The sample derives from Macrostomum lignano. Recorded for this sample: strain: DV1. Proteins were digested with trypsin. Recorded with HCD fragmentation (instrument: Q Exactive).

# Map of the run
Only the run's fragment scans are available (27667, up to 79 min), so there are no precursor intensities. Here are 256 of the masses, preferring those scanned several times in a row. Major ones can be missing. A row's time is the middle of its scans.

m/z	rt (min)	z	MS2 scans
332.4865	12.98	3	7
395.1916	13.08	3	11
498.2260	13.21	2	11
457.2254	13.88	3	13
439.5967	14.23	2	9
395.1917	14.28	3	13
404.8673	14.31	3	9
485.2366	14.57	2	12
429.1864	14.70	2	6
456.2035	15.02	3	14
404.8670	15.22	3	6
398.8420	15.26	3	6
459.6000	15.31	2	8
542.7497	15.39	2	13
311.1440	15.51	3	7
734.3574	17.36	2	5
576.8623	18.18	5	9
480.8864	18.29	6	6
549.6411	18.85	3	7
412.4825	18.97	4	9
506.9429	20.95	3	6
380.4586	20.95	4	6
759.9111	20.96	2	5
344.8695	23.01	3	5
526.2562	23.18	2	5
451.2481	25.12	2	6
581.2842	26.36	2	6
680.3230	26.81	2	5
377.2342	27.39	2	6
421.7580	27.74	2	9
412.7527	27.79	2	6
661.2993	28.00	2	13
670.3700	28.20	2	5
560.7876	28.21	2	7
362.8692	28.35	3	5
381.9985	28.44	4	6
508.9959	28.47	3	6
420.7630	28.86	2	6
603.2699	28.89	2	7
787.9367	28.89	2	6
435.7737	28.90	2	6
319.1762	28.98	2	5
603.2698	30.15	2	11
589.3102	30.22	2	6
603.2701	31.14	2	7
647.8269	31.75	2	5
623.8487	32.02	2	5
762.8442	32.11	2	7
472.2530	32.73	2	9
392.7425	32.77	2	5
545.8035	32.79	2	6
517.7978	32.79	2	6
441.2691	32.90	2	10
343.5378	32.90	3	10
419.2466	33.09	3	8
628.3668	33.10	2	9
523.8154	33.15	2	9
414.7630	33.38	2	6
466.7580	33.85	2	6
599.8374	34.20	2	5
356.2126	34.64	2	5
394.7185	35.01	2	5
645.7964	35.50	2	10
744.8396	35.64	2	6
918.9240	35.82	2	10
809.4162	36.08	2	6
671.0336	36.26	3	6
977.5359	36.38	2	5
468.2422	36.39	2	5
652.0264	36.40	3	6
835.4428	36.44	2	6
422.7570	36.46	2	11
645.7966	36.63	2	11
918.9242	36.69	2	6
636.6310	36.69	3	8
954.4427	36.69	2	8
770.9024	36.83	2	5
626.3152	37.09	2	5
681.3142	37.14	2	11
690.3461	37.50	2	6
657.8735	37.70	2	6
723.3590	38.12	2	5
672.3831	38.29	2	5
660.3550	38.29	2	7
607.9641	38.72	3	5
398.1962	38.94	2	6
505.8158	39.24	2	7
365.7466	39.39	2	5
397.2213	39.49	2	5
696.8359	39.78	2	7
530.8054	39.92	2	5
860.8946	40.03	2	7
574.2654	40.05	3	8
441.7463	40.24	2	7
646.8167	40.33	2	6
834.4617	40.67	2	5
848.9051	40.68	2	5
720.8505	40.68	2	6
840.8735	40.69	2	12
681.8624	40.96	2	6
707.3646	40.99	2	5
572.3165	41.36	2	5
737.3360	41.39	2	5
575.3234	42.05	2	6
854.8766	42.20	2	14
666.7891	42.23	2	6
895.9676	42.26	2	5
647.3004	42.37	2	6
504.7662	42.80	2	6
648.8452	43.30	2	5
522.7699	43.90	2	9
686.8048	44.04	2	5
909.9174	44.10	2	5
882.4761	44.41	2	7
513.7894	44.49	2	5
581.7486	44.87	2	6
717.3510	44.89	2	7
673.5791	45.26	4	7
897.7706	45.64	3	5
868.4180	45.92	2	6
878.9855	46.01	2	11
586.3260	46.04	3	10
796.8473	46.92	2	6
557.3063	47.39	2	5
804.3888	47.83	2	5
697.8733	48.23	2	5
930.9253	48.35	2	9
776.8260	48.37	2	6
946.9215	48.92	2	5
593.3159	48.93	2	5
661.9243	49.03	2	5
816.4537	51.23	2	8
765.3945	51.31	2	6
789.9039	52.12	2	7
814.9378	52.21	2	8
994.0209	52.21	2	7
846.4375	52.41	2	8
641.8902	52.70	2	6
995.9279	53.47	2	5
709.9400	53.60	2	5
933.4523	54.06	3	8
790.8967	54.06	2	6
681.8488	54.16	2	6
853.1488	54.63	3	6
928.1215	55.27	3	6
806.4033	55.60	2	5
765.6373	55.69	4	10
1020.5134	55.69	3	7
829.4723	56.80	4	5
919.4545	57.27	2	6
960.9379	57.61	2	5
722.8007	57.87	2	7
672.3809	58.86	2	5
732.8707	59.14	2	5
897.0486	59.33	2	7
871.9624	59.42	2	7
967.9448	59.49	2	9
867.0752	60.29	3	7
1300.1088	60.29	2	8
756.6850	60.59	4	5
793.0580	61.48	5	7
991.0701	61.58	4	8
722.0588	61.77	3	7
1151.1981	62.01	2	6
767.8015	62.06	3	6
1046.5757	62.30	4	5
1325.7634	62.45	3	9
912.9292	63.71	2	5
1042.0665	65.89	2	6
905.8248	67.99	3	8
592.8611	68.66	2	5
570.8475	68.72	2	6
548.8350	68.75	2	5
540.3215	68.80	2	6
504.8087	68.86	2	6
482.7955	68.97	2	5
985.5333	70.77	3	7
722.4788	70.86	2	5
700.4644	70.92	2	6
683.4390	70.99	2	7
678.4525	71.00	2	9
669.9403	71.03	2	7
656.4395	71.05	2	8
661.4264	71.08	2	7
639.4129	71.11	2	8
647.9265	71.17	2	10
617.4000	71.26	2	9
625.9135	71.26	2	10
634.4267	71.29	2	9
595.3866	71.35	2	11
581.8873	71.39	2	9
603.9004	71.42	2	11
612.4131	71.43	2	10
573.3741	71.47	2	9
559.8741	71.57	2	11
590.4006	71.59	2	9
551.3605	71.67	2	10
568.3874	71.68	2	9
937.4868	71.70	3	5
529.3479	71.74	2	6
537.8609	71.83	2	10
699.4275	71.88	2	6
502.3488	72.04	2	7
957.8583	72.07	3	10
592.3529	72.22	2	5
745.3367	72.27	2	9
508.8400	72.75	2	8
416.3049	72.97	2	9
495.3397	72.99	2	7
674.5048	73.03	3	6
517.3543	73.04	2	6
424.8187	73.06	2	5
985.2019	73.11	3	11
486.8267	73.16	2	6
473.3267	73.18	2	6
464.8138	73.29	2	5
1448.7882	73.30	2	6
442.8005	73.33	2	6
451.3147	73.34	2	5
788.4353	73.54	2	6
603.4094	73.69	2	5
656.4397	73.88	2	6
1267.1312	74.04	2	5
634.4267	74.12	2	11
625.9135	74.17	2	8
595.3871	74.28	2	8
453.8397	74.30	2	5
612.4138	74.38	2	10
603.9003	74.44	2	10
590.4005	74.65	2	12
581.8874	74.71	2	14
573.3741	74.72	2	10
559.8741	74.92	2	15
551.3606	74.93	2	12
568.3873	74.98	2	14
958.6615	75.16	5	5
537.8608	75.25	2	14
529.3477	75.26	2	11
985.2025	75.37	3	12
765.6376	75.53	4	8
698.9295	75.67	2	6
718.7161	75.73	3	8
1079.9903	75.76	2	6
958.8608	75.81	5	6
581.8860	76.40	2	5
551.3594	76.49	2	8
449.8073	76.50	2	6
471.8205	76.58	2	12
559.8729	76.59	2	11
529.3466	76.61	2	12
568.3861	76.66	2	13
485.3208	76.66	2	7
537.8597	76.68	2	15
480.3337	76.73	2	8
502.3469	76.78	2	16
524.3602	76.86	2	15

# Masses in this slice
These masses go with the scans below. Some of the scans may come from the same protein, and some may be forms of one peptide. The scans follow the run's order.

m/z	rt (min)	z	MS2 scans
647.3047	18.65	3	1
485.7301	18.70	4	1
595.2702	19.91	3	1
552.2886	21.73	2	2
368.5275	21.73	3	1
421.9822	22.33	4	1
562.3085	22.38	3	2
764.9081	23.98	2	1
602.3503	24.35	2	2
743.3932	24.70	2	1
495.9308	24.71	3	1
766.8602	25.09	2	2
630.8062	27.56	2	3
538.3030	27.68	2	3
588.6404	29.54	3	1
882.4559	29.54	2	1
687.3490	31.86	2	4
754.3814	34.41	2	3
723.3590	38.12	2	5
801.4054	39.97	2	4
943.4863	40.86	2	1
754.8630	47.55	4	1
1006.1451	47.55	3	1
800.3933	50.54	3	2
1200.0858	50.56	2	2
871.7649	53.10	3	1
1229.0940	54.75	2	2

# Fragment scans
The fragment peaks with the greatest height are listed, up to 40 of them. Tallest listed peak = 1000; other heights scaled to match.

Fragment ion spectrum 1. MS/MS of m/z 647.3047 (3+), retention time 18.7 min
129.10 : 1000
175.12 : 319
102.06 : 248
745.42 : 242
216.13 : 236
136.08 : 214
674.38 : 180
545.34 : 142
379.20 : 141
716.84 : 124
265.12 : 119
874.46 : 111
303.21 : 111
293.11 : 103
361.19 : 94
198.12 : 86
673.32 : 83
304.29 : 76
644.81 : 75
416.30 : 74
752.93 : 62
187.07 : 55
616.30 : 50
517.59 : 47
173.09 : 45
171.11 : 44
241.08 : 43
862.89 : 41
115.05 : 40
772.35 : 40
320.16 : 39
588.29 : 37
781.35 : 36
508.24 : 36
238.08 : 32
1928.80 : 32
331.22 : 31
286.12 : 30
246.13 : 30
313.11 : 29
Leading candidate: SKYESGGGGGGEEAEEIKR, probability 99%
Protein: Paramyosin (A0A1I8JI03)
Annotation:
mz,ion
175.12,y1+
303.21,y2+
416.30,y3+
545.34,y4+
674.38,y5+
745.42,y6+
874.46,y7+
616.30,y12++
644.81,y13++
673.32,y14++
716.84,y15++
781.35,y16++
862.89,y17++
216.13,b2+
379.20,b3+
508.24,b4+
772.35,y16-H2O++
198.12,b2-H2O+
361.19,b3-H2O+
115.05,int(GG)
187.07,int(GE)
265.12,int(YE-CO)
293.11,int(YE)
102.06,imm E
136.08,imm Y

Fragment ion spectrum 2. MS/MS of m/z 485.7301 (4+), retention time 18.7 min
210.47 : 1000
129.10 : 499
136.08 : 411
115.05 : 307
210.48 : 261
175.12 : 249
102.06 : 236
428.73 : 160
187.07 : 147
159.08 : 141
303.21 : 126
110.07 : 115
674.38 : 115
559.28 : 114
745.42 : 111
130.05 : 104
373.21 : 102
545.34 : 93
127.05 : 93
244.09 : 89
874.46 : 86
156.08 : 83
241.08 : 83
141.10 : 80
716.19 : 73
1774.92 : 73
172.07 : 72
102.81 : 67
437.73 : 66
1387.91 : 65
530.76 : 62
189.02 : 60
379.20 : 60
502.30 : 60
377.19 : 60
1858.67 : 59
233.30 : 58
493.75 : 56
Same neutral mass as scan 1, at another charge and at about the same time. Shared peaks include that scan's b3+, y1+, y2+, y4+, y5+, y6+ and y7+.
Leading candidate: SKYESGGGGGGEEAEEIKR, probability 99%
Protein: Paramyosin (A0A1I8JI03)
Annotation:
mz,ion
175.12,y1+
303.21,y2+
545.34,y4+
674.38,y5+
745.42,y6+
373.21,y6++
874.46,y7+
437.73,y7++
530.76,y9++
559.28,y10++
379.20,b3+
428.73,y7-H2O++
172.07,int(GGG)
244.09,int(GGE)
102.06,imm E
136.08,imm Y

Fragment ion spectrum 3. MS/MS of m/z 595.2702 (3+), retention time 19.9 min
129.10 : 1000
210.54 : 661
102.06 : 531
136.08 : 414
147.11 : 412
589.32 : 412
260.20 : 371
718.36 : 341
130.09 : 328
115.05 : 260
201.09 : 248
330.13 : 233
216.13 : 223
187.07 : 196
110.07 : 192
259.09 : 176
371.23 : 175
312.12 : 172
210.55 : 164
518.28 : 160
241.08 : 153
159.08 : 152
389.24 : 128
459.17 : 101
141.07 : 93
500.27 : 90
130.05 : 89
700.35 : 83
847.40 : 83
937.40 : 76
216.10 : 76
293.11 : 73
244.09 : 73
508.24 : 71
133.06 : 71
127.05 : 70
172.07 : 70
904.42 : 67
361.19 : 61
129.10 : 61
Compared with scan 2, this peptide measures about 156.10 Da lighter. Moved by the same mass: that scan's y2+ to 147.11 (y1+ here), y4+ to 389.24 (y3+ here), y5+ to 518.28 (y4+ here), y6+ to 589.32 (y5+ here), y7+ to 718.36 (y6+ here).
Leading candidate: SKYESGGGGGGEEAEEIK, probability 99%
Protein: Paramyosin (A0A1I8JI03)
Annotation:
mz,ion
147.11,y1+
260.20,y2+
389.24,y3+
518.28,y4+
589.32,y5+
718.36,y6+
847.40,y7+
904.42,y8+
216.13,b2+
508.24,b4+
937.40,b11+
129.10,y1-H2O+
130.09,y1-NH3+
371.23,y3-H2O+
500.27,y4-H2O+
700.35,y6-H2O+
361.19,b3-H2O+
115.05,int(GG)
159.08,int(GE-CO)
172.07,int(GGG)
187.07,int(GE)
201.09,int(EA)
241.08,int(EE-H2O)
244.09,int(GGE)
259.09,int(EE)
293.11,int(YE)
312.12,int(EEA-H2O)
330.13,int(EEA)
459.17,int(EEAE)
102.06,imm E
136.08,imm Y

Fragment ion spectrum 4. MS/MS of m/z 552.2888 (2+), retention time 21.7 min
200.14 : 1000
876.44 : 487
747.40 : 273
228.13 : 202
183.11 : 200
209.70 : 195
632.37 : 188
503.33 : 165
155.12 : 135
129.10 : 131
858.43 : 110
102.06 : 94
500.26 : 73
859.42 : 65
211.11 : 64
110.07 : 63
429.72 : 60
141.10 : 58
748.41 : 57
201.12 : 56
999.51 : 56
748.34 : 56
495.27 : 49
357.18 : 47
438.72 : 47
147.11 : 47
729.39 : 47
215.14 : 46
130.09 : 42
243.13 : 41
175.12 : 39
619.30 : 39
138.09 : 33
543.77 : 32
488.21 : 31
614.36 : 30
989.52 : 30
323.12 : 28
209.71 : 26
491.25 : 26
Leading candidate: NLEDESRLK, probability 99%
Protein: Paramyosin (A0A1I8JI03)
Annotation:
mz,ion
147.11,y1+
503.33,y4+
632.37,y5+
747.40,y6+
876.44,y7+
438.72,y7++
989.52,y8+
495.27,y8++
228.13,b2+
357.18,b3+
129.10,y1-H2O+
130.09,y1-NH3+
614.36,y5-H2O+
729.39,y6-H2O+
858.43,y7-H2O+
859.42,y7-NH3+
429.72,y7-H2O++
211.11,b2-NH3+
200.14,a2+
543.77,parent-NH3++
215.14,int(LE-CO)
243.13,int(LE)
488.21,int(DESR)
102.06,imm E

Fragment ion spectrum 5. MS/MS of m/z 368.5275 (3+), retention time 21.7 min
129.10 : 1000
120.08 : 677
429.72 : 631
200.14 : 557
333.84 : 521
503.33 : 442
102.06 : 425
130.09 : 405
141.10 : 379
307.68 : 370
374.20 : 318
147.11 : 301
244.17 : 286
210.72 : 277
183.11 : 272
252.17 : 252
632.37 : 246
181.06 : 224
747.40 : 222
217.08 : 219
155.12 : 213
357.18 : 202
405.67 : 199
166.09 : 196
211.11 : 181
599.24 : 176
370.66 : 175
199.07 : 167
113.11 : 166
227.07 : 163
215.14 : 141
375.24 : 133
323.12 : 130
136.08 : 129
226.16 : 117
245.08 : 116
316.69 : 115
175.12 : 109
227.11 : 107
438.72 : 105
The same neutral mass as scan 4, at another charge and at about the same time. Recurring here: scan 4's b3+, y1+, y4+, y5+, y6+ and y7++.
Leading candidate: NLEDESRLK, probability 99%
Protein: Paramyosin (A0A1I8JI03)
Annotation:
mz,ion
147.11,y1+
503.33,y4+
252.17,y4++
632.37,y5+
316.69,y5++
747.40,y6+
374.20,y6++
438.72,y7++
357.18,b3+
129.10,y1-H2O+
130.09,y1-NH3+
307.68,y5-H2O++
429.72,y7-H2O++
211.11,b2-NH3+
200.14,a2+
102.06,imm E

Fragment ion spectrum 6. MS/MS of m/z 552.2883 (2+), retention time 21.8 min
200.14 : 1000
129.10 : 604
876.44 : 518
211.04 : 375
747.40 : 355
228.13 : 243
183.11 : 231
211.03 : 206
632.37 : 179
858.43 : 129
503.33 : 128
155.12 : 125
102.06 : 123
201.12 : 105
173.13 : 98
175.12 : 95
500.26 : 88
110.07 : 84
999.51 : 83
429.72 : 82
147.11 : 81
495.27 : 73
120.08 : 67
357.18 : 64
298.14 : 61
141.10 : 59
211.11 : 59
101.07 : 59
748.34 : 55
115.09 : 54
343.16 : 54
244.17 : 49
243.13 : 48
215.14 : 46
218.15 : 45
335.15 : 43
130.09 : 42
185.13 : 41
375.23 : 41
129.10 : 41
The same precursor as scan 4 and at about the same time. Shared peaks include that scan's b2+, b3+, y1+, y4+, y5+, y6+, y7+ and y8++.
Leading candidate: NLEDESRLK, probability 99%
Protein: Paramyosin (A0A1I8JI03)
Annotation:
mz,ion
147.11,y1+
503.33,y4+
632.37,y5+
747.40,y6+
876.44,y7+
495.27,y8++
228.13,b2+
357.18,b3+
129.10,y1-H2O+
130.09,y1-NH3+
858.43,y7-H2O+
429.72,y7-H2O++
211.11,b2-NH3+
200.14,a2+
215.14,int(LE-CO)
243.13,int(LE)
102.06,imm E

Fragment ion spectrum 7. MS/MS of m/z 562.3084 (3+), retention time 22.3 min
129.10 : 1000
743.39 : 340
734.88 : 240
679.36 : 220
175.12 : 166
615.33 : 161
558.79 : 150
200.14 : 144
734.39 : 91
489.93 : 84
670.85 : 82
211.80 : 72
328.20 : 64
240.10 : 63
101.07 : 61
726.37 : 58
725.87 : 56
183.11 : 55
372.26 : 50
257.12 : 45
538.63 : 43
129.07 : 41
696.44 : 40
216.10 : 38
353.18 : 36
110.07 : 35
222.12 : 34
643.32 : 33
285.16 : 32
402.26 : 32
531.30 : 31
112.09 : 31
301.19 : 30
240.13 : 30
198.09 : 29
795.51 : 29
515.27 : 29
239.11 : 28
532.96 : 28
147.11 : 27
Leading candidate: AKQQLSQQLEEARR, probability 98%
Protein: Paramyosin (A0A1I8JI03)
Annotation:
mz,ion
175.12,y1+
402.26,y3+
531.30,y4+
515.27,y8++
558.79,y9++
615.33,y10++
679.36,y11++
743.39,y12++
538.63,y13+++
200.14,b2+
328.20,b3+
643.32,y5-NH3+
670.85,y11-NH3++
734.39,y12-H2O++
734.88,y12-NH3++
183.11,b2-NH3+
198.09,int(SQ-H2O)
216.10,int(SQ)
257.12,int(QQ)
101.07,imm Q
112.09,imm R-NH3

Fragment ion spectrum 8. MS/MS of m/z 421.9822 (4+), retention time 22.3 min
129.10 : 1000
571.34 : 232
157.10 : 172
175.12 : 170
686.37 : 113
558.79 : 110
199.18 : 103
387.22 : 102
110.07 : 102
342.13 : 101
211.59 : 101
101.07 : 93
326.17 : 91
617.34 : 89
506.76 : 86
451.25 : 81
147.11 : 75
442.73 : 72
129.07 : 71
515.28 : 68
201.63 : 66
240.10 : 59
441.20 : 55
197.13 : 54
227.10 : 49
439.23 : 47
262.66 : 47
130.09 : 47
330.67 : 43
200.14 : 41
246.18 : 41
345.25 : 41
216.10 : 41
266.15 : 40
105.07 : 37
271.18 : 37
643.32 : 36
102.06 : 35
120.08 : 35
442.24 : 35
The same neutral mass as scan 7, at another charge and at about the same time. The peaks in common include that scan's b2+, y1+, y8++ and y9++.
Leading candidate: AKQQLSQQLEEARR, probability 99%
Protein: Paramyosin (A0A1I8JI03)
Annotation:
mz,ion
175.12,y1+
201.63,y3++
266.15,y4++
330.67,y5++
387.22,y6++
451.25,y7++
515.28,y8++
558.79,y9++
200.14,b2+
643.32,y5-NH3+
442.24,y7-H2O++
442.73,y7-NH3++
506.76,y8-NH3++
439.23,b4-NH3+
101.07,imm Q
102.06,imm E

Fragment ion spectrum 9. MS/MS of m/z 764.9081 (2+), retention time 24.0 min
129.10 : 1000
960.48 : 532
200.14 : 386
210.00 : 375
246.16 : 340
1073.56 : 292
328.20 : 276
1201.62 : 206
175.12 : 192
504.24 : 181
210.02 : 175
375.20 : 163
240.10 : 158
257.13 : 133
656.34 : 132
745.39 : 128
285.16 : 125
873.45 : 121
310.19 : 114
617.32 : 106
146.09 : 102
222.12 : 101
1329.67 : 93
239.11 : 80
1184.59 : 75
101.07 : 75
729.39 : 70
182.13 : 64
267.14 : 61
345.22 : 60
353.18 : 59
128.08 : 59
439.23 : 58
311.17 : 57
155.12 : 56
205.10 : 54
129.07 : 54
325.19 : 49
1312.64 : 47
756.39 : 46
Against scan 7, the neutral mass is about 156.10 Da lighter. The peaks in common include scan 7's b2+, b3+ and y1+. Moved by the same mass: that scan's y3+ to 246.16 (y2+ here), y4+ to 375.20 (y3+ here).
Leading candidate: AKQQLSQQLEEAR, probability 99%
Protein: Paramyosin (A0A1I8JI03)
Annotation:
mz,ion
175.12,y1+
246.16,y2+
375.20,y3+
504.24,y4+
617.32,y5+
745.39,y6+
873.45,y7+
960.48,y8+
1073.56,y9+
1201.62,y10+
1329.67,y11+
729.39,y12++
200.14,b2+
328.20,b3+
1184.59,y10-NH3+
1312.64,y11-NH3+
656.34,y11-H2O++
182.13,b2-H2O+
310.19,b3-H2O+
311.17,b3-NH3+
439.23,b4-NH3+
756.39,parent-NH3++
257.13,int(QQ)
101.07,imm Q

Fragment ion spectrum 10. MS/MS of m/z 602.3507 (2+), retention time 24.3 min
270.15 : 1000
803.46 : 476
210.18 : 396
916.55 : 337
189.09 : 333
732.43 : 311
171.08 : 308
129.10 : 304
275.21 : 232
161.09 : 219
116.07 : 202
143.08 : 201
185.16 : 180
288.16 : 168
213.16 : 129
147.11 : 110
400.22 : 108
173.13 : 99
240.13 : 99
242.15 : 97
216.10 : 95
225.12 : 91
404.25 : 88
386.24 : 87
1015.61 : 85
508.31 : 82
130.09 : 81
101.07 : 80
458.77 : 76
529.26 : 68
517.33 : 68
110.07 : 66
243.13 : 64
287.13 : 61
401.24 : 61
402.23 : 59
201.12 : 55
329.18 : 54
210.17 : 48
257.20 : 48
Leading candidate: STVLASQLEKK, probability 99%
Protein: Paramyosin (A0A1I8JI03)
Annotation:
mz,ion
147.11,y1+
275.21,y2+
404.25,y3+
517.33,y4+
732.43,y6+
803.46,y7+
402.23,y7++
916.55,y8+
458.77,y8++
1015.61,y9+
508.31,y9++
189.09,b2+
288.16,b3+
401.24,b4+
129.10,y1-H2O+
130.09,y1-NH3+
257.20,y2-H2O+
386.24,y3-H2O+
171.08,b2-H2O+
270.15,b3-H2O+
161.09,a2+
173.13,int(TV-CO)
185.16,int(VL-CO)
201.12,int(TV)
213.16,int(VL)
216.10,int(SQ)
225.12,int(LE-H2O)
242.15,int(QL)
243.13,int(LE)
287.13,int(ASQ)
329.18,int(SQL)
400.22,int(LASQ)
101.07,imm Q

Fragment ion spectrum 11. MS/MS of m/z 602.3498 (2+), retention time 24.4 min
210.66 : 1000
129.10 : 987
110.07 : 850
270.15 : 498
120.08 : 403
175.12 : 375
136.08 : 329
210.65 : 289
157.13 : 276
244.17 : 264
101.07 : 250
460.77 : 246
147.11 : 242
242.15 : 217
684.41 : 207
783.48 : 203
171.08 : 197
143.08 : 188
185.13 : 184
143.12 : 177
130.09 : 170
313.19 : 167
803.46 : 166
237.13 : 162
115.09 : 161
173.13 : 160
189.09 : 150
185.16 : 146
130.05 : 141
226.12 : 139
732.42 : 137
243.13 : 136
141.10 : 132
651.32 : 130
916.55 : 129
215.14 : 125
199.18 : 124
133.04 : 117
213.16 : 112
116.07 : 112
Same precursor as scan 10 and at about the same time. Recurring here: scan 10's b2+, y1+, y6+, y7+ and y8+.
Leading candidate: STVLASQLEKK, probability 99%
Protein: Paramyosin (A0A1I8JI03)
Annotation:
mz,ion
147.11,y1+
732.42,y6+
803.46,y7+
916.55,y8+
189.09,b2+
129.10,y1-H2O+
130.09,y1-NH3+
171.08,b2-H2O+
270.15,b3-H2O+
101.07,imm Q

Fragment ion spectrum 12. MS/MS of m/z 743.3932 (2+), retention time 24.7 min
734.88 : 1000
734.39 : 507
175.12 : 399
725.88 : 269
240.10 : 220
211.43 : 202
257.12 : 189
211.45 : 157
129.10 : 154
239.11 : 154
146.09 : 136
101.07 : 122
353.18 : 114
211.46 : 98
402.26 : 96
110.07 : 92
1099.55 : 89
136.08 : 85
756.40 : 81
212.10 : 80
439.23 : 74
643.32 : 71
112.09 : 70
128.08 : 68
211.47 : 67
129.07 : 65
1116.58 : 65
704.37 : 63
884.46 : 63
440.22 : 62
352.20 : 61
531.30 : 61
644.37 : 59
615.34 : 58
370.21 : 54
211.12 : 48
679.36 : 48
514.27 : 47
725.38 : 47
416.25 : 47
Relative to scan 7, this peptide measures about 199.13 Da lighter. Recurring here: that scan's y1+, y3+, y4+, y10++ and y11++.
Leading candidate: QQLSQQLEEARR, probability 99%
Protein: Paramyosin (A0A1I8JI03)
Annotation:
mz,ion
175.12,y1+
402.26,y3+
531.30,y4+
1116.58,y9+
615.34,y10++
679.36,y11++
257.12,b2+
370.21,b3+
514.27,y4-NH3+
643.32,y5-NH3+
756.40,y6-NH3+
884.46,y7-NH3+
1099.55,y9-NH3+
239.11,b2-H2O+
240.10,b2-NH3+
352.20,b3-H2O+
353.18,b3-NH3+
439.23,b4-H2O+
440.22,b4-NH3+
101.07,a1+
734.39,parent-H2O++
734.88,parent-NH3++
112.09,imm R-NH3

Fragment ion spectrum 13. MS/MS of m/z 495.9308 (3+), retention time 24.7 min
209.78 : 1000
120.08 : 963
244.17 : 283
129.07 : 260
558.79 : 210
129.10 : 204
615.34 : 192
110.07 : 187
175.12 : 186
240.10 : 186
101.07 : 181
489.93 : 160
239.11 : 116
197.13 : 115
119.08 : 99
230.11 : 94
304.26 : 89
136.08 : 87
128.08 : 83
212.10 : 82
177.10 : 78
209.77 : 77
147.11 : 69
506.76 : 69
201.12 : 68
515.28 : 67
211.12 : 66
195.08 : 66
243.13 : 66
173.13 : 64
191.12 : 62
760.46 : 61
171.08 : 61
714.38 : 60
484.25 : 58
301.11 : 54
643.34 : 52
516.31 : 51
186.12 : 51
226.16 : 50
Against scan 8, this peptide measures about 199.13 Da lighter. The peaks in common include scan 8's y1+, y8++ and y9++.
Leading candidate: QQLSQQLEEARR, probability 85% or QQLTQQLDEARR, probability 5%
Protein: Paramyosin (A0A1I8JI03)
Annotation for the first candidate:
mz,ion
175.12,y1+
515.28,y8++
558.79,y9++
615.34,y10++
506.76,y8-NH3++
239.11,b2-H2O+
240.10,b2-NH3+
101.07,a1+
489.93,parent-H2O+++

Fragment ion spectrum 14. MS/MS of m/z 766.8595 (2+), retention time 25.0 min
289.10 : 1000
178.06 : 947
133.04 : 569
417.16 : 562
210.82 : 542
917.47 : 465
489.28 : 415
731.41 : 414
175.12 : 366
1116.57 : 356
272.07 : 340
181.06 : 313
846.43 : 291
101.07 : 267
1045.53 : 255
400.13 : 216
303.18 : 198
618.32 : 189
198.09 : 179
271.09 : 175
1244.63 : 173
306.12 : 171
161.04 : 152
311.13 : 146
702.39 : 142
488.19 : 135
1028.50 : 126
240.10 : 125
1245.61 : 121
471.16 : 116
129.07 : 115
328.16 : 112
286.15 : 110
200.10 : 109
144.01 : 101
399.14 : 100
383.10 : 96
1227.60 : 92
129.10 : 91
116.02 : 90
Leading candidate: C(cam)QQAQADLESVQR, probability 99%
Protein: Paramyosin (A0A1I8JI03)
Annotation:
mz,ion
175.12,y1+
303.18,y2+
489.28,y4+
618.32,y5+
731.41,y6+
846.43,y7+
917.47,y8+
1045.53,y9+
1116.57,y10+
1244.63,y11+
289.10,b2+
417.16,b3+
488.19,b4+
286.15,y2-NH3+
1028.50,y9-NH3+
1227.60,y11-NH3+
271.09,b2-H2O+
272.07,b2-NH3+
399.14,b3-H2O+
400.13,b3-NH3+
471.16,b4-NH3+
133.04,a1+
200.10,int(QA)
328.16,int(QQA)
101.07,imm Q

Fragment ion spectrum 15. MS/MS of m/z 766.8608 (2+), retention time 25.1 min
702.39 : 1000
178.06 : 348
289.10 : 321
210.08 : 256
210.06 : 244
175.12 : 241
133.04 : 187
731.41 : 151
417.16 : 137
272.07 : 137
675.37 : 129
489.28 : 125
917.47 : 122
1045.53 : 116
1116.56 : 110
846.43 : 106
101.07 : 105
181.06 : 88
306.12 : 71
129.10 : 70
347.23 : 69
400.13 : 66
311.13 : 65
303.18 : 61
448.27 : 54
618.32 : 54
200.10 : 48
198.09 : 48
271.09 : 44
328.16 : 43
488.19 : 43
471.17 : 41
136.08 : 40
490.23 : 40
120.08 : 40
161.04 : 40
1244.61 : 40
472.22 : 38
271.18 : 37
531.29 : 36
The same precursor as scan 14 and at about the same time. Recurring here: scan 14's y4+, y5+, y6+, y7+, y8+, y9+, y10+ and y11+.
Leading candidate: C(cam)QQAQADLESVQR, probability 99%
Protein: Paramyosin (A0A1I8JI03)
Annotation:
mz,ion
175.12,y1+
303.18,y2+
489.28,y4+
618.32,y5+
731.41,y6+
846.43,y7+
917.47,y8+
1045.53,y9+
1116.56,y10+
1244.61,y11+
289.10,b2+
417.16,b3+
488.19,b4+
271.09,b2-H2O+
272.07,b2-NH3+
400.13,b3-NH3+
471.17,b4-NH3+
133.04,a1+
200.10,int(QA)
328.16,int(QQA)
101.07,imm Q

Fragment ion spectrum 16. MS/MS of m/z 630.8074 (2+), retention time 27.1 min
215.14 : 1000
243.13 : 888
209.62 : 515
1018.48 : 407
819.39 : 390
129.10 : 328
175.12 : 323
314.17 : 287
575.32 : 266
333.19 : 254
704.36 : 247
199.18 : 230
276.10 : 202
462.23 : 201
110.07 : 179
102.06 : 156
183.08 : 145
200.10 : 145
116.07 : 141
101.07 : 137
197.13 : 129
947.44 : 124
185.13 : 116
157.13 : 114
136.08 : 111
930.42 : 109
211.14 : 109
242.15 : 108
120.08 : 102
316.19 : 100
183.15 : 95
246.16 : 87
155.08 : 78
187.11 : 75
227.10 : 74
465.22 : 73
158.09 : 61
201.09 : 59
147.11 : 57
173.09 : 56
Leading candidate: LEAQDELESAR, probability 99%
Protein: Paramyosin (A0A1I8JI03)
Annotation:
mz,ion
175.12,y1+
246.16,y2+
333.19,y3+
462.23,y4+
575.32,y5+
704.36,y6+
819.39,y7+
947.44,y8+
1018.48,y9+
243.13,b2+
314.17,b3+
158.09,y1-NH3+
930.42,y8-NH3+
465.22,y8-H2O++
215.14,a2+
173.09,int(EA-CO)
183.08,int(EA-H2O)
200.10,int(AQ)
201.09,int(EA)
101.07,imm Q
102.06,imm E

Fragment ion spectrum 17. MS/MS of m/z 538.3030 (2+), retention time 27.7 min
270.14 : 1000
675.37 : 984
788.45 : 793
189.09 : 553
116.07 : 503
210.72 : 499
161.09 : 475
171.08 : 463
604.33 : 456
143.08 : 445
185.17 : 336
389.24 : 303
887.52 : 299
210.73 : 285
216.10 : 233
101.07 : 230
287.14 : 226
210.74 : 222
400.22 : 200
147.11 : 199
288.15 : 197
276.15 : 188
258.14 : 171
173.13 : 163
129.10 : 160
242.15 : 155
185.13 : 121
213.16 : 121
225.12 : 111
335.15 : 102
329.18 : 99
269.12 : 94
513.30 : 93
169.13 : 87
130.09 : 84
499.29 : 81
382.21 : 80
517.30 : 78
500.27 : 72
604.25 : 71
Compared with scan 11, this peptide measures about 128.09 Da lighter. Shared peaks include that scan's b2+ and y1+. Moved by the same mass: that scan's y6+ to 604.33 (y5+ here), y7+ to 675.37 (y6+ here), y8+ to 788.45 (y7+ here).
Leading candidate: STVLASQLEK, probability 99%
Protein: Paramyosin (A0A1I8JI03)
Annotation:
mz,ion
147.11,y1+
276.15,y2+
389.24,y3+
517.30,y4+
604.33,y5+
675.37,y6+
788.45,y7+
887.52,y8+
189.09,b2+
288.15,b3+
129.10,y1-H2O+
130.09,y1-NH3+
258.14,y2-H2O+
499.29,y4-H2O+
500.27,y4-NH3+
329.18,y6-H2O++
171.08,b2-H2O+
270.14,b3-H2O+
161.09,a2+
185.13,int(LA)
185.17,int(VL-CO)
213.16,int(VL)
216.10,int(SQ)
242.15,int(QL)
269.12,int(ASQ-H2O)
287.14,int(ASQ)
400.22,int(LASQ)
101.07,imm Q

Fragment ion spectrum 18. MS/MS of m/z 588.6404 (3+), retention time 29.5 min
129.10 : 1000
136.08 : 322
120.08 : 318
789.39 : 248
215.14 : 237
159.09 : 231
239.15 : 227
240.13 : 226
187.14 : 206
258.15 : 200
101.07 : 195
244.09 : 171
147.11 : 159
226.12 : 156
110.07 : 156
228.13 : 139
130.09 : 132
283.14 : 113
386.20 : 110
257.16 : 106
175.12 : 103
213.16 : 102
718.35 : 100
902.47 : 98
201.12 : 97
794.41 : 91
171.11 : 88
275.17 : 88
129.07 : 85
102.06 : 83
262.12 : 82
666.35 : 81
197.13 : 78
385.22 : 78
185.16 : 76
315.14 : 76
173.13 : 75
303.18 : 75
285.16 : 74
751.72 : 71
Leading candidate: QKNFDKTLAEWQQK, probability 90%
Protein: Paramyosin (A0A1I8JI03)
Annotation:
mz,ion
147.11,y1+
275.17,y2+
718.35,y5+
789.39,y6+
902.47,y7+
257.16,b2+
129.10,y1-H2O+
130.09,y1-NH3+
258.15,y2-NH3+
385.22,y3-H2O+
386.20,y3-NH3+
239.15,b2-H2O+
240.13,b2-NH3+
101.07,a1+
102.06,imm E
120.08,imm F
159.09,imm W

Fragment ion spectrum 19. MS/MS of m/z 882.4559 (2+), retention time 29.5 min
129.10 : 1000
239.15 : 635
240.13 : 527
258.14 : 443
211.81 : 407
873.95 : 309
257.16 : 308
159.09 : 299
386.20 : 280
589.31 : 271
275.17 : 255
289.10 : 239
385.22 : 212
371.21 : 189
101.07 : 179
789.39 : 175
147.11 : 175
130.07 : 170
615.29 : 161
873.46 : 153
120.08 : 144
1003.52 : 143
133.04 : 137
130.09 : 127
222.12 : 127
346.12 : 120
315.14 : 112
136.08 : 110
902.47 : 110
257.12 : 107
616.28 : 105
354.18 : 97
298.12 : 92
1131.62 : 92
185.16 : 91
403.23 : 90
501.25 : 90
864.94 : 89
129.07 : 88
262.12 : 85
The same neutral mass as scan 18, at another charge and at about the same time. Recurring here: that scan's b2+, y1+, y2+, y6+ and y7+.
Leading candidate: QKNFDKTLAEWQQK, probability 99%
Protein: Paramyosin (A0A1I8JI03)
Annotation:
mz,ion
147.11,y1+
275.17,y2+
403.23,y3+
589.31,y4+
789.39,y6+
902.47,y7+
1003.52,y8+
1131.62,y9+
257.16,b2+
371.21,b3+
129.10,y1-H2O+
130.09,y1-NH3+
258.14,y2-NH3+
385.22,y3-H2O+
386.20,y3-NH3+
239.15,b2-H2O+
240.13,b2-NH3+
354.18,b3-NH3+
501.25,b4-NH3+
615.29,b5-H2O+
616.28,b5-NH3+
101.07,a1+
873.46,parent-H2O++
873.95,parent-NH3++
257.12,int(QQ)
262.12,int(NF)
315.14,int(WQ)
120.08,imm F
159.09,imm W

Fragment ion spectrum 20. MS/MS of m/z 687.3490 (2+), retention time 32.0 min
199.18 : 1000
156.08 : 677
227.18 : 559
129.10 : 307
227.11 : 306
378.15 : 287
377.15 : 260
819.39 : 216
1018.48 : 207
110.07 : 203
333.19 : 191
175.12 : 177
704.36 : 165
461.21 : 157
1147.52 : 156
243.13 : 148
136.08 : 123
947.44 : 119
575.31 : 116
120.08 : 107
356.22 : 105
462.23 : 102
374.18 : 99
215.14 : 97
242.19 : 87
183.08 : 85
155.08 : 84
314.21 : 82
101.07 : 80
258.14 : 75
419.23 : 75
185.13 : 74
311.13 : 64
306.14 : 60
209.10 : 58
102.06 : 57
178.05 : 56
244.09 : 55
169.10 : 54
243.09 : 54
Relative to scan 16, this peptide measures about 113.08 Da heavier. Shared peaks include scan 16's y1+, y3+, y4+, y5+, y6+, y7+, y8+ and y9+. Moved by the same mass: scan 16's b2+ to 356.22 (b3+ here).
Leading candidate: LLEAQDELESAR, probability 99%
Protein: Paramyosin (A0A1I8JI03)
Annotation:
mz,ion
175.12,y1+
333.19,y3+
462.23,y4+
575.31,y5+
704.36,y6+
819.39,y7+
947.44,y8+
1018.48,y9+
1147.52,y10+
227.18,b2+
356.22,b3+
199.18,a2+
215.14,int(LE-CO)
243.13,int(LE)
244.09,int(QD)
101.07,imm Q
102.06,imm E

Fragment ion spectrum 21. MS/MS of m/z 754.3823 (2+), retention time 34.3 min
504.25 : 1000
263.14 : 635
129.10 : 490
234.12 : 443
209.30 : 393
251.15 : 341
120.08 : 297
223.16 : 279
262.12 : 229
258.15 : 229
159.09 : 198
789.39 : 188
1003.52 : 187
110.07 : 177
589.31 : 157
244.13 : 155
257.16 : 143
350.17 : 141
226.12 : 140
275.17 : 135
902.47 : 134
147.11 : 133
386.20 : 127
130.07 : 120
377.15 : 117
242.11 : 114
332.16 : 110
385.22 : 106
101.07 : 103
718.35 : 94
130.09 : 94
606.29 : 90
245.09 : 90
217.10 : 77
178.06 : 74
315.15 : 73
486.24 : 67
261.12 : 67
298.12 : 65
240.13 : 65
Against scan 19, the neutral mass is about 256.15 Da lighter. Recurring here: scan 19's y1+, y2+, y4+, y6+, y7+ and y8+.
Leading candidate: NFDKTLAEWQQK, probability 99%
Protein: Paramyosin (A0A1I8JI03)
Annotation:
mz,ion
147.11,y1+
275.17,y2+
589.31,y4+
718.35,y5+
789.39,y6+
902.47,y7+
1003.52,y8+
262.12,b2+
377.15,b3+
606.29,b5+
129.10,y1-H2O+
130.09,y1-NH3+
257.16,y2-H2O+
258.15,y2-NH3+
385.22,y3-H2O+
386.20,y3-NH3+
245.09,b2-NH3+
234.12,a2+
101.07,imm Q
120.08,imm F
159.09,imm W

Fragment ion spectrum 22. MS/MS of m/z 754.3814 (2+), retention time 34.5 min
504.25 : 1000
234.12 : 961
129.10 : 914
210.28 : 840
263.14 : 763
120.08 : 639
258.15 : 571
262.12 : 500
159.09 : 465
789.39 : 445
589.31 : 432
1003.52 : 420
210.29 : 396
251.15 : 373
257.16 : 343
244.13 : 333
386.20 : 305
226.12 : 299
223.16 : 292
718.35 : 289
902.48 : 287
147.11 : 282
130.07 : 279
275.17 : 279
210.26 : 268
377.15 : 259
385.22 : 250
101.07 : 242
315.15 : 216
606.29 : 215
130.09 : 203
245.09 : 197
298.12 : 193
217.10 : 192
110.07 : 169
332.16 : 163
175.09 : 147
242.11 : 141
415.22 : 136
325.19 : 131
Same precursor as scan 21 and at about the same time. Shared peaks include scan 21's b5+, y1+, y2+, y4+, y5+, y6+, y7+ and y8+.
Leading candidate: NFDKTLAEWQQK, probability 99%
Protein: Paramyosin (A0A1I8JI03)
Annotation:
mz,ion
147.11,y1+
275.17,y2+
589.31,y4+
718.35,y5+
789.39,y6+
902.48,y7+
1003.52,y8+
262.12,b2+
377.15,b3+
606.29,b5+
129.10,y1-H2O+
130.09,y1-NH3+
257.16,y2-H2O+
258.15,y2-NH3+
385.22,y3-H2O+
386.20,y3-NH3+
245.09,b2-NH3+
234.12,a2+
244.13,int(DK)
315.15,int(WQ)
101.07,imm Q
120.08,imm F
159.09,imm W

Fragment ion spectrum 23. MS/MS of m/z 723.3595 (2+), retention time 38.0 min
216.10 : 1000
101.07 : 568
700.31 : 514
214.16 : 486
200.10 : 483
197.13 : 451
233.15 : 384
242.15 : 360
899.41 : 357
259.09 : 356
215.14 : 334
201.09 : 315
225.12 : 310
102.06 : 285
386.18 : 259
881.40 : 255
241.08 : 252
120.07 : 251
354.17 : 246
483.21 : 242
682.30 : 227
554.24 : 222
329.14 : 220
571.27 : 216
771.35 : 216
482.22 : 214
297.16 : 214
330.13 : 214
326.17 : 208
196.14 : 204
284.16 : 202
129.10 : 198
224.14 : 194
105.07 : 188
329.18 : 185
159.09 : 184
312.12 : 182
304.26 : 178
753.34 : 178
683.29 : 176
Leading candidate: QLEEAEAQVSQLT, probability 99%
Protein: Paramyosin (A0A1I8JI03)
Annotation:
mz,ion
120.07,y1+
233.15,y2+
242.15,b2+
571.27,b5+
700.31,b6+
771.35,b7+
899.41,b8+
102.06,y1-H2O+
215.14,y2-H2O+
224.14,b2-H2O+
225.12,b2-NH3+
354.17,b3-NH3+
482.22,b4-H2O+
483.21,b4-NH3+
554.24,b5-NH3+
682.30,b6-H2O+
683.29,b6-NH3+
753.34,b7-H2O+
881.40,b8-H2O+
101.07,a1+
214.16,a2+
200.10,int(AQ)
201.09,int(EA)
216.10,int(SQ)
241.08,int(EE-H2O)
259.09,int(EE)
312.12,int(EEA-H2O)
329.14,int(EAQ)
329.18,int(SQL)
330.13,int(EEA)

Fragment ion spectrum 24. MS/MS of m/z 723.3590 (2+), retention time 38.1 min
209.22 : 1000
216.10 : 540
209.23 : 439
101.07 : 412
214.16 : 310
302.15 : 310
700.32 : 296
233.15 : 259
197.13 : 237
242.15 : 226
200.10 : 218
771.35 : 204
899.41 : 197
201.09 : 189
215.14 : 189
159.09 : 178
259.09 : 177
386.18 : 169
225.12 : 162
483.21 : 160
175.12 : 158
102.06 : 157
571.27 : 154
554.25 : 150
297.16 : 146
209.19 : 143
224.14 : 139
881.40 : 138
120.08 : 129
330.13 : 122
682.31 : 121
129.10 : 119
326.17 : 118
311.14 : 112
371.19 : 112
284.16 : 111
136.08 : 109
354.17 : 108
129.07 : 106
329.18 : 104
The same precursor as scan 23 and at about the same time. The peaks in common include scan 23's b2+, b5+, b6+, b7+, b8+ and y2+.
Leading candidate: QLEEAEAQVSQLT, probability 99%
Protein: Paramyosin (A0A1I8JI03)
Annotation:
mz,ion
233.15,y2+
242.15,b2+
371.19,b3+
571.27,b5+
700.32,b6+
771.35,b7+
899.41,b8+
102.06,y1-H2O+
215.14,y2-H2O+
224.14,b2-H2O+
225.12,b2-NH3+
354.17,b3-NH3+
483.21,b4-NH3+
554.25,b5-NH3+
682.31,b6-H2O+
881.40,b8-H2O+
101.07,a1+
214.16,a2+
200.10,int(AQ)
201.09,int(EA)
216.10,int(SQ)
259.09,int(EE)
329.18,int(SQL)
330.13,int(EEA)

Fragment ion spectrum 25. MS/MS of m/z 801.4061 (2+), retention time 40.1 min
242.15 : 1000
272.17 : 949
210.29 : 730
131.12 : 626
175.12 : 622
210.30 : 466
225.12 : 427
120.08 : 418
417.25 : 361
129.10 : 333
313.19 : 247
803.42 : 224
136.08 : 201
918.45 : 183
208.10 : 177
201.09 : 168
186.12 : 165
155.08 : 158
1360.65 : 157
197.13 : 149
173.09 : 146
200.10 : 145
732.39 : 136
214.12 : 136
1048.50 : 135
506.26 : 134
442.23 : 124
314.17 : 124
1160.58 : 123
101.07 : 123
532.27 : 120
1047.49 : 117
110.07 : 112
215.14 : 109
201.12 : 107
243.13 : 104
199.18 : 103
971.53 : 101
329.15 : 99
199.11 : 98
Leading candidate: LQAELEDATVDLER, probability 99%
Protein: Paramyosin (A0A1I8JI03)
Annotation:
mz,ion
175.12,y1+
417.25,y3+
532.27,y4+
732.39,y6+
803.42,y7+
918.45,y8+
1047.49,y9+
1160.58,y10+
1360.65,y12+
242.15,b2+
313.19,b3+
442.23,b4+
225.12,b2-NH3+
314.17,int(AEL)
329.15,int(QAE)
101.07,imm Q
1048.50,y9+ iso1

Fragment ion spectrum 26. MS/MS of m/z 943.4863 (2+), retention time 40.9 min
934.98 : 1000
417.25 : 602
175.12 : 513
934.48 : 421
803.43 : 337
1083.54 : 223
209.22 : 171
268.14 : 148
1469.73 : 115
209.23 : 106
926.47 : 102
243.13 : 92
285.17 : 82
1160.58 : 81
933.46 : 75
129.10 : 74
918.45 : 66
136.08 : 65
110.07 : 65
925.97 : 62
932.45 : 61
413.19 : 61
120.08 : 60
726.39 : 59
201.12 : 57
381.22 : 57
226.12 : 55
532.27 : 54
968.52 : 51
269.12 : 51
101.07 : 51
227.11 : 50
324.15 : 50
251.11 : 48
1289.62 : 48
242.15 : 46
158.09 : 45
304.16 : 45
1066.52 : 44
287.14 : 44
Compared with scan 25, this peptide measures about 284.16 Da heavier. The peaks in common include scan 25's y1+, y3+, y4+, y7+, y8+ and y10+. Moved by the same mass: scan 25's b4+ to 726.39 (b6+ here).
Leading candidate: QRLQAELEDATVDLER, probability 99%
Protein: Paramyosin (A0A1I8JI03)
Annotation:
mz,ion
175.12,y1+
304.16,y2+
417.25,y3+
532.27,y4+
803.43,y7+
918.45,y8+
1160.58,y10+
1289.62,y11+
285.17,b2+
726.39,b6+
968.52,b8+
1083.54,b9+
1469.73,b13+
158.09,y1-NH3+
287.14,y2-NH3+
268.14,b2-NH3+
381.22,b3-NH3+
1066.52,b9-NH3+
101.07,a1+
934.48,parent-H2O++
934.98,parent-NH3++
201.12,int(TV)
242.15,int(LQ)
243.13,int(EL)

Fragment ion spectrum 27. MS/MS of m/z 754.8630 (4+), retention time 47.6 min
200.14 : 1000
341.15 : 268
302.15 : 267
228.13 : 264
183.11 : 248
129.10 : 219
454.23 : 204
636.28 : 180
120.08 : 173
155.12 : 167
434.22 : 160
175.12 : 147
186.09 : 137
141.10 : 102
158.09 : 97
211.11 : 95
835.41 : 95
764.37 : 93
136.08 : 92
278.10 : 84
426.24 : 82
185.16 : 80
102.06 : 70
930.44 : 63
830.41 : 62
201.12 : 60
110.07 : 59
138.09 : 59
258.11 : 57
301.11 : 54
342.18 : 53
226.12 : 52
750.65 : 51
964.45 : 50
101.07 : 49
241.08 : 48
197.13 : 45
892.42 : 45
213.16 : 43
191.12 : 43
Leading candidate: NLNADLEQLREQLEEEQEAKSDMQR, probability 90%
Protein: Paramyosin (A0A1I8JI03)
Annotation:
mz,ion
175.12,y1+
434.22,y3+
636.28,y5+
764.37,y6+
835.41,y7+
964.45,y8+
830.41,y20+++
892.42,y22+++
930.44,y23+++
228.13,b2+
342.18,b3+
158.09,y1-NH3+
211.11,b2-NH3+
200.14,a2+
186.09,int(NA)
258.11,int(EQ)
301.11,int(NAD)
101.07,imm Q
102.06,imm E

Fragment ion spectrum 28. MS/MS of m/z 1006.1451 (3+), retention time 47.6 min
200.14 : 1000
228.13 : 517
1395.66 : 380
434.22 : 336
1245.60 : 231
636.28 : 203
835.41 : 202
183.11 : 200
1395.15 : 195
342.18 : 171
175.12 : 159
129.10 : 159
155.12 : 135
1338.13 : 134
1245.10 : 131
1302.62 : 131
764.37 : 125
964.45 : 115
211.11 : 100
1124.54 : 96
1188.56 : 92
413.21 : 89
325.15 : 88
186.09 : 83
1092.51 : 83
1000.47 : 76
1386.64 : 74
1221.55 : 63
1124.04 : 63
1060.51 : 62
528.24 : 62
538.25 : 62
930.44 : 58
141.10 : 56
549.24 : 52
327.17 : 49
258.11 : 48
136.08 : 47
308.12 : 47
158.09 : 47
Same neutral mass as scan 27, in a different charge state and at about the same time. Shared peaks include scan 27's b3+, y1+, y3+, y5+, y6+, y7+, y8+ and y23+++.
Leading candidate: NLNADLEQLREQLEEEQEAKSDMQR, probability 99%
Protein: Paramyosin (A0A1I8JI03)
Annotation:
mz,ion
175.12,y1+
434.22,y3+
549.24,y4+
636.28,y5+
764.37,y6+
835.41,y7+
964.45,y8+
1092.51,y9+
1221.55,y10+
1124.04,y18++
1188.56,y19++
1245.10,y20++
1302.62,y21++
1338.13,y22++
1395.15,y23++
930.44,y23+++
228.13,b2+
342.18,b3+
413.21,b4+
528.24,b5+
158.09,y1-NH3+
538.25,y9-NH3++
1386.64,y23-NH3++
211.11,b2-NH3+
325.15,b3-NH3+
200.14,a2+
1000.47,parent-NH3+++
186.09,int(NA)
258.11,int(EQ)
1124.54,y18++ iso1
1245.60,y20++ iso1
1395.66,y23++ iso1

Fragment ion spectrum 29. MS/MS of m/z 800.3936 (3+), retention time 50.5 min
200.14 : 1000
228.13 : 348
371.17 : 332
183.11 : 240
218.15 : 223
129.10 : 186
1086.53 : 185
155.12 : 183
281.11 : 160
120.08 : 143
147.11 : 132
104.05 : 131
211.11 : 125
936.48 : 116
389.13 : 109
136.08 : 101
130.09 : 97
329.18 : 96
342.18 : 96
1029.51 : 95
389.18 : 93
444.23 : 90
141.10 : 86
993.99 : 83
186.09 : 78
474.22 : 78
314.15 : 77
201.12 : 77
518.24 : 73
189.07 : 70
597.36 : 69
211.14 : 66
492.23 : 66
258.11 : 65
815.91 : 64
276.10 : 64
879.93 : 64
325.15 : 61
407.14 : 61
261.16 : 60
Compared with scan 28, the neutral mass is about 617.25 Da lighter. Recurring here: scan 28's b2+ and b3+. Shifted by that mass, divided by the ion's charge: scan 28's y6+ to 147.11 (y1+ here), y7+ to 218.15 (y2+ here), y19++ to 879.93 (y14++ here), y20++ to 936.48 (y15++ here), y21++ to 993.99 (y16++ here).
Leading candidate: NLNADLEQLREQLEEEQEAK, probability 90%
Protein: Paramyosin (A0A1I8JI03)
Annotation:
mz,ion
147.11,y1+
218.15,y2+
879.93,y14++
936.48,y15++
993.99,y16++
1029.51,y17++
1086.53,y18++
228.13,b2+
342.18,b3+
129.10,y1-H2O+
130.09,y1-NH3+
201.12,y2-NH3+
329.18,y3-H2O+
211.11,b2-NH3+
325.15,b3-NH3+
200.14,a2+
186.09,int(NA)
258.11,int(EQ)

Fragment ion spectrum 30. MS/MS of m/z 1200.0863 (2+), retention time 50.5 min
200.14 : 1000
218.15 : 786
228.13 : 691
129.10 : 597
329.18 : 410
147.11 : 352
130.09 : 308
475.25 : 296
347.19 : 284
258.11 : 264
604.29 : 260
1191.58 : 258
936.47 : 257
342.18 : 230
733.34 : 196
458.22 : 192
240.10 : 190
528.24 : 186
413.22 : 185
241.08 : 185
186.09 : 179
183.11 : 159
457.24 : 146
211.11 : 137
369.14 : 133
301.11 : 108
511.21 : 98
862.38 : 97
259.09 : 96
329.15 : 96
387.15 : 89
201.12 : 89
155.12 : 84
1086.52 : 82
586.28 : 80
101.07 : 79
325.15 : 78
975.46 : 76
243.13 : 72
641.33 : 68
The same neutral mass as scan 29, at another charge and at about the same time. Recurring here: that scan's b2+, b3+, y1+, y2+, y15++ and y18++.
Leading candidate: NLNADLEQLREQLEEEQEAK, probability 99%
Protein: Paramyosin (A0A1I8JI03)
Annotation:
mz,ion
147.11,y1+
218.15,y2+
347.19,y3+
475.25,y4+
604.29,y5+
733.34,y6+
862.38,y7+
975.46,y8+
936.47,y15++
1086.52,y18++
228.13,b2+
342.18,b3+
413.22,b4+
528.24,b5+
641.33,b6+
129.10,y1-H2O+
130.09,y1-NH3+
201.12,y2-NH3+
329.18,y3-H2O+
457.24,y4-H2O+
458.22,y4-NH3+
586.28,y5-H2O+
211.11,b2-NH3+
325.15,b3-NH3+
511.21,b5-NH3+
200.14,a2+
1191.58,parent-NH3++
186.09,int(NA)
240.10,int(EQ-H2O)
241.08,int(EE-H2O)
243.13,int(LE)
258.11,int(EQ)
259.09,int(EE)
301.11,int(NAD)
329.15,int(QEA)
369.14,int(EEQ-H2O)
387.15,int(EEQ)
101.07,imm Q

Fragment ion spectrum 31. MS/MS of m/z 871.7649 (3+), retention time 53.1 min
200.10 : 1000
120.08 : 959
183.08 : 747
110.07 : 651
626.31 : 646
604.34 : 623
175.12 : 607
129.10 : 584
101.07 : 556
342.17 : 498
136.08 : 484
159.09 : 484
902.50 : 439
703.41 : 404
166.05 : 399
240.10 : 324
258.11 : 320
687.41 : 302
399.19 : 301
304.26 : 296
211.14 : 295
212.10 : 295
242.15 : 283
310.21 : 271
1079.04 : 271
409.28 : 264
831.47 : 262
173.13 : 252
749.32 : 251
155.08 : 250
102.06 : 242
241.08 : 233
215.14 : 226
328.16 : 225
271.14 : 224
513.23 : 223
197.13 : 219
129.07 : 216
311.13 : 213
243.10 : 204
Leading candidate: AQQEGGDLGRQLEEAEAQVSQLTR, probability 90%
Protein: Paramyosin (A0A1I8JI03)
Annotation:
mz,ion
175.12,y1+
604.34,y5+
703.41,y6+
831.47,y7+
902.50,y8+
1079.04,y20++
200.10,b2+
328.16,b3+
183.08,b2-NH3+
311.13,b3-NH3+
101.07,imm Q
102.06,imm E

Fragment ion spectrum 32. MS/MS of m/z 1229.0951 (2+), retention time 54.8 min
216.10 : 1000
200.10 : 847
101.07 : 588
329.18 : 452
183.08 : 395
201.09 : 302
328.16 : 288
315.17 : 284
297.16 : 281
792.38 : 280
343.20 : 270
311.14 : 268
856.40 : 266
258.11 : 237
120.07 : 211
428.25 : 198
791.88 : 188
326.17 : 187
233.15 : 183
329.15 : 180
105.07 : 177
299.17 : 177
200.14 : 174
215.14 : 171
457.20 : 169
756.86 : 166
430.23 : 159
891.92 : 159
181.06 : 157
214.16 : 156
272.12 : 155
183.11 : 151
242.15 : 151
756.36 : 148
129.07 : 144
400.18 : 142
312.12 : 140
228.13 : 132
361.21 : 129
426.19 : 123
Leading candidate: AQQEGGDLGRQLEEAEAQVSQLT, probability 90%
Protein: Paramyosin (A0A1I8JI03)
Annotation:
mz,ion
120.07,y1+
233.15,y2+
361.21,y3+
200.10,b2+
328.16,b3+
457.20,b4+
756.36,b14++
791.88,b15++
891.92,b17++
215.14,y2-H2O+
343.20,y3-H2O+
430.23,y4-H2O+
183.08,b2-NH3+
311.14,b3-NH3+
272.12,int(AEA)
297.16,int(QVS-H2O)
299.17,int(AQV)
315.17,int(QVS)
329.15,int(EAQ)
329.18,int(SQL)
400.18,int(AEAQ)
428.25,int(VSQL)
101.07,imm Q
756.86,b14++ iso1
792.38,b15++ iso1

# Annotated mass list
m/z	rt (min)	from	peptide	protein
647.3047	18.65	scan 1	SKYESGGGGGGEEAEEIKR	Paramyosin (A0A1I8JI03)
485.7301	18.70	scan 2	SKYESGGGGGGEEAEEIKR	Paramyosin (A0A1I8JI03)
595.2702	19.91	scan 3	SKYESGGGGGGEEAEEIK	Paramyosin (A0A1I8JI03)
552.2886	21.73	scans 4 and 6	NLEDESRLK	Paramyosin (A0A1I8JI03)
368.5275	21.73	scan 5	NLEDESRLK	Paramyosin (A0A1I8JI03)
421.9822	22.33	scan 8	AKQQLSQQLEEARR	Paramyosin (A0A1I8JI03)
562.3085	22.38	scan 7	AKQQLSQQLEEARR	Paramyosin (A0A1I8JI03)
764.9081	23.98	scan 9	AKQQLSQQLEEAR	Paramyosin (A0A1I8JI03)
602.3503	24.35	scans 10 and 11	STVLASQLEKK	Paramyosin (A0A1I8JI03)
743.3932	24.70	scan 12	QQLSQQLEEARR	Paramyosin (A0A1I8JI03)
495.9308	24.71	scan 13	QQLSQQLEEARR	Paramyosin (A0A1I8JI03)
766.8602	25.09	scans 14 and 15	C(cam)QQAQADLESVQR	Paramyosin (A0A1I8JI03)
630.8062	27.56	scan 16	LEAQDELESAR	Paramyosin (A0A1I8JI03)
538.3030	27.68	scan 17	STVLASQLEK	Paramyosin (A0A1I8JI03)
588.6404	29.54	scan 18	QKNFDKTLAEWQQK	Paramyosin (A0A1I8JI03)
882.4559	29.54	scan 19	QKNFDKTLAEWQQK	Paramyosin (A0A1I8JI03)
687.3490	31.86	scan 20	LLEAQDELESAR	Paramyosin (A0A1I8JI03)
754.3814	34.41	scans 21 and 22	NFDKTLAEWQQK	Paramyosin (A0A1I8JI03)
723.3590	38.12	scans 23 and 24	QLEEAEAQVSQLT	Paramyosin (A0A1I8JI03)
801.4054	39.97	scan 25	LQAELEDATVDLER	Paramyosin (A0A1I8JI03)
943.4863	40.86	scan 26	QRLQAELEDATVDLER	Paramyosin (A0A1I8JI03)
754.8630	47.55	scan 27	NLNADLEQLREQLEEEQEAKSDMQR	Paramyosin (A0A1I8JI03)
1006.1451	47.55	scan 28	NLNADLEQLREQLEEEQEAKSDMQR	Paramyosin (A0A1I8JI03)
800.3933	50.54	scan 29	NLNADLEQLREQLEEEQEAK	Paramyosin (A0A1I8JI03)
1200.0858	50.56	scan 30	NLNADLEQLREQLEEEQEAK	Paramyosin (A0A1I8JI03)
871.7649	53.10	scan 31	AQQEGGDLGRQLEEAEAQVSQLTR	Paramyosin (A0A1I8JI03)
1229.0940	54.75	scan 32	AQQEGGDLGRQLEEAEAQVSQLT	Paramyosin (A0A1I8JI03)

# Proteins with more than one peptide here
- Scans 1, 2, 3, 4, 5, 6, 7, 8, 9, 10, 11, 12, 13, 14, 15, 16, 17, 18, 19, 20, 21, 22, 23, 24, 25, 26, 27, 28, 29, 30, 31 and 32: 20 peptides of Paramyosin (A0A1I8JI03). These scans cover residues 1306-1352, 1361-1385, 1399-1417, 1423-1434 and 1445-1498 of its 1988 residues.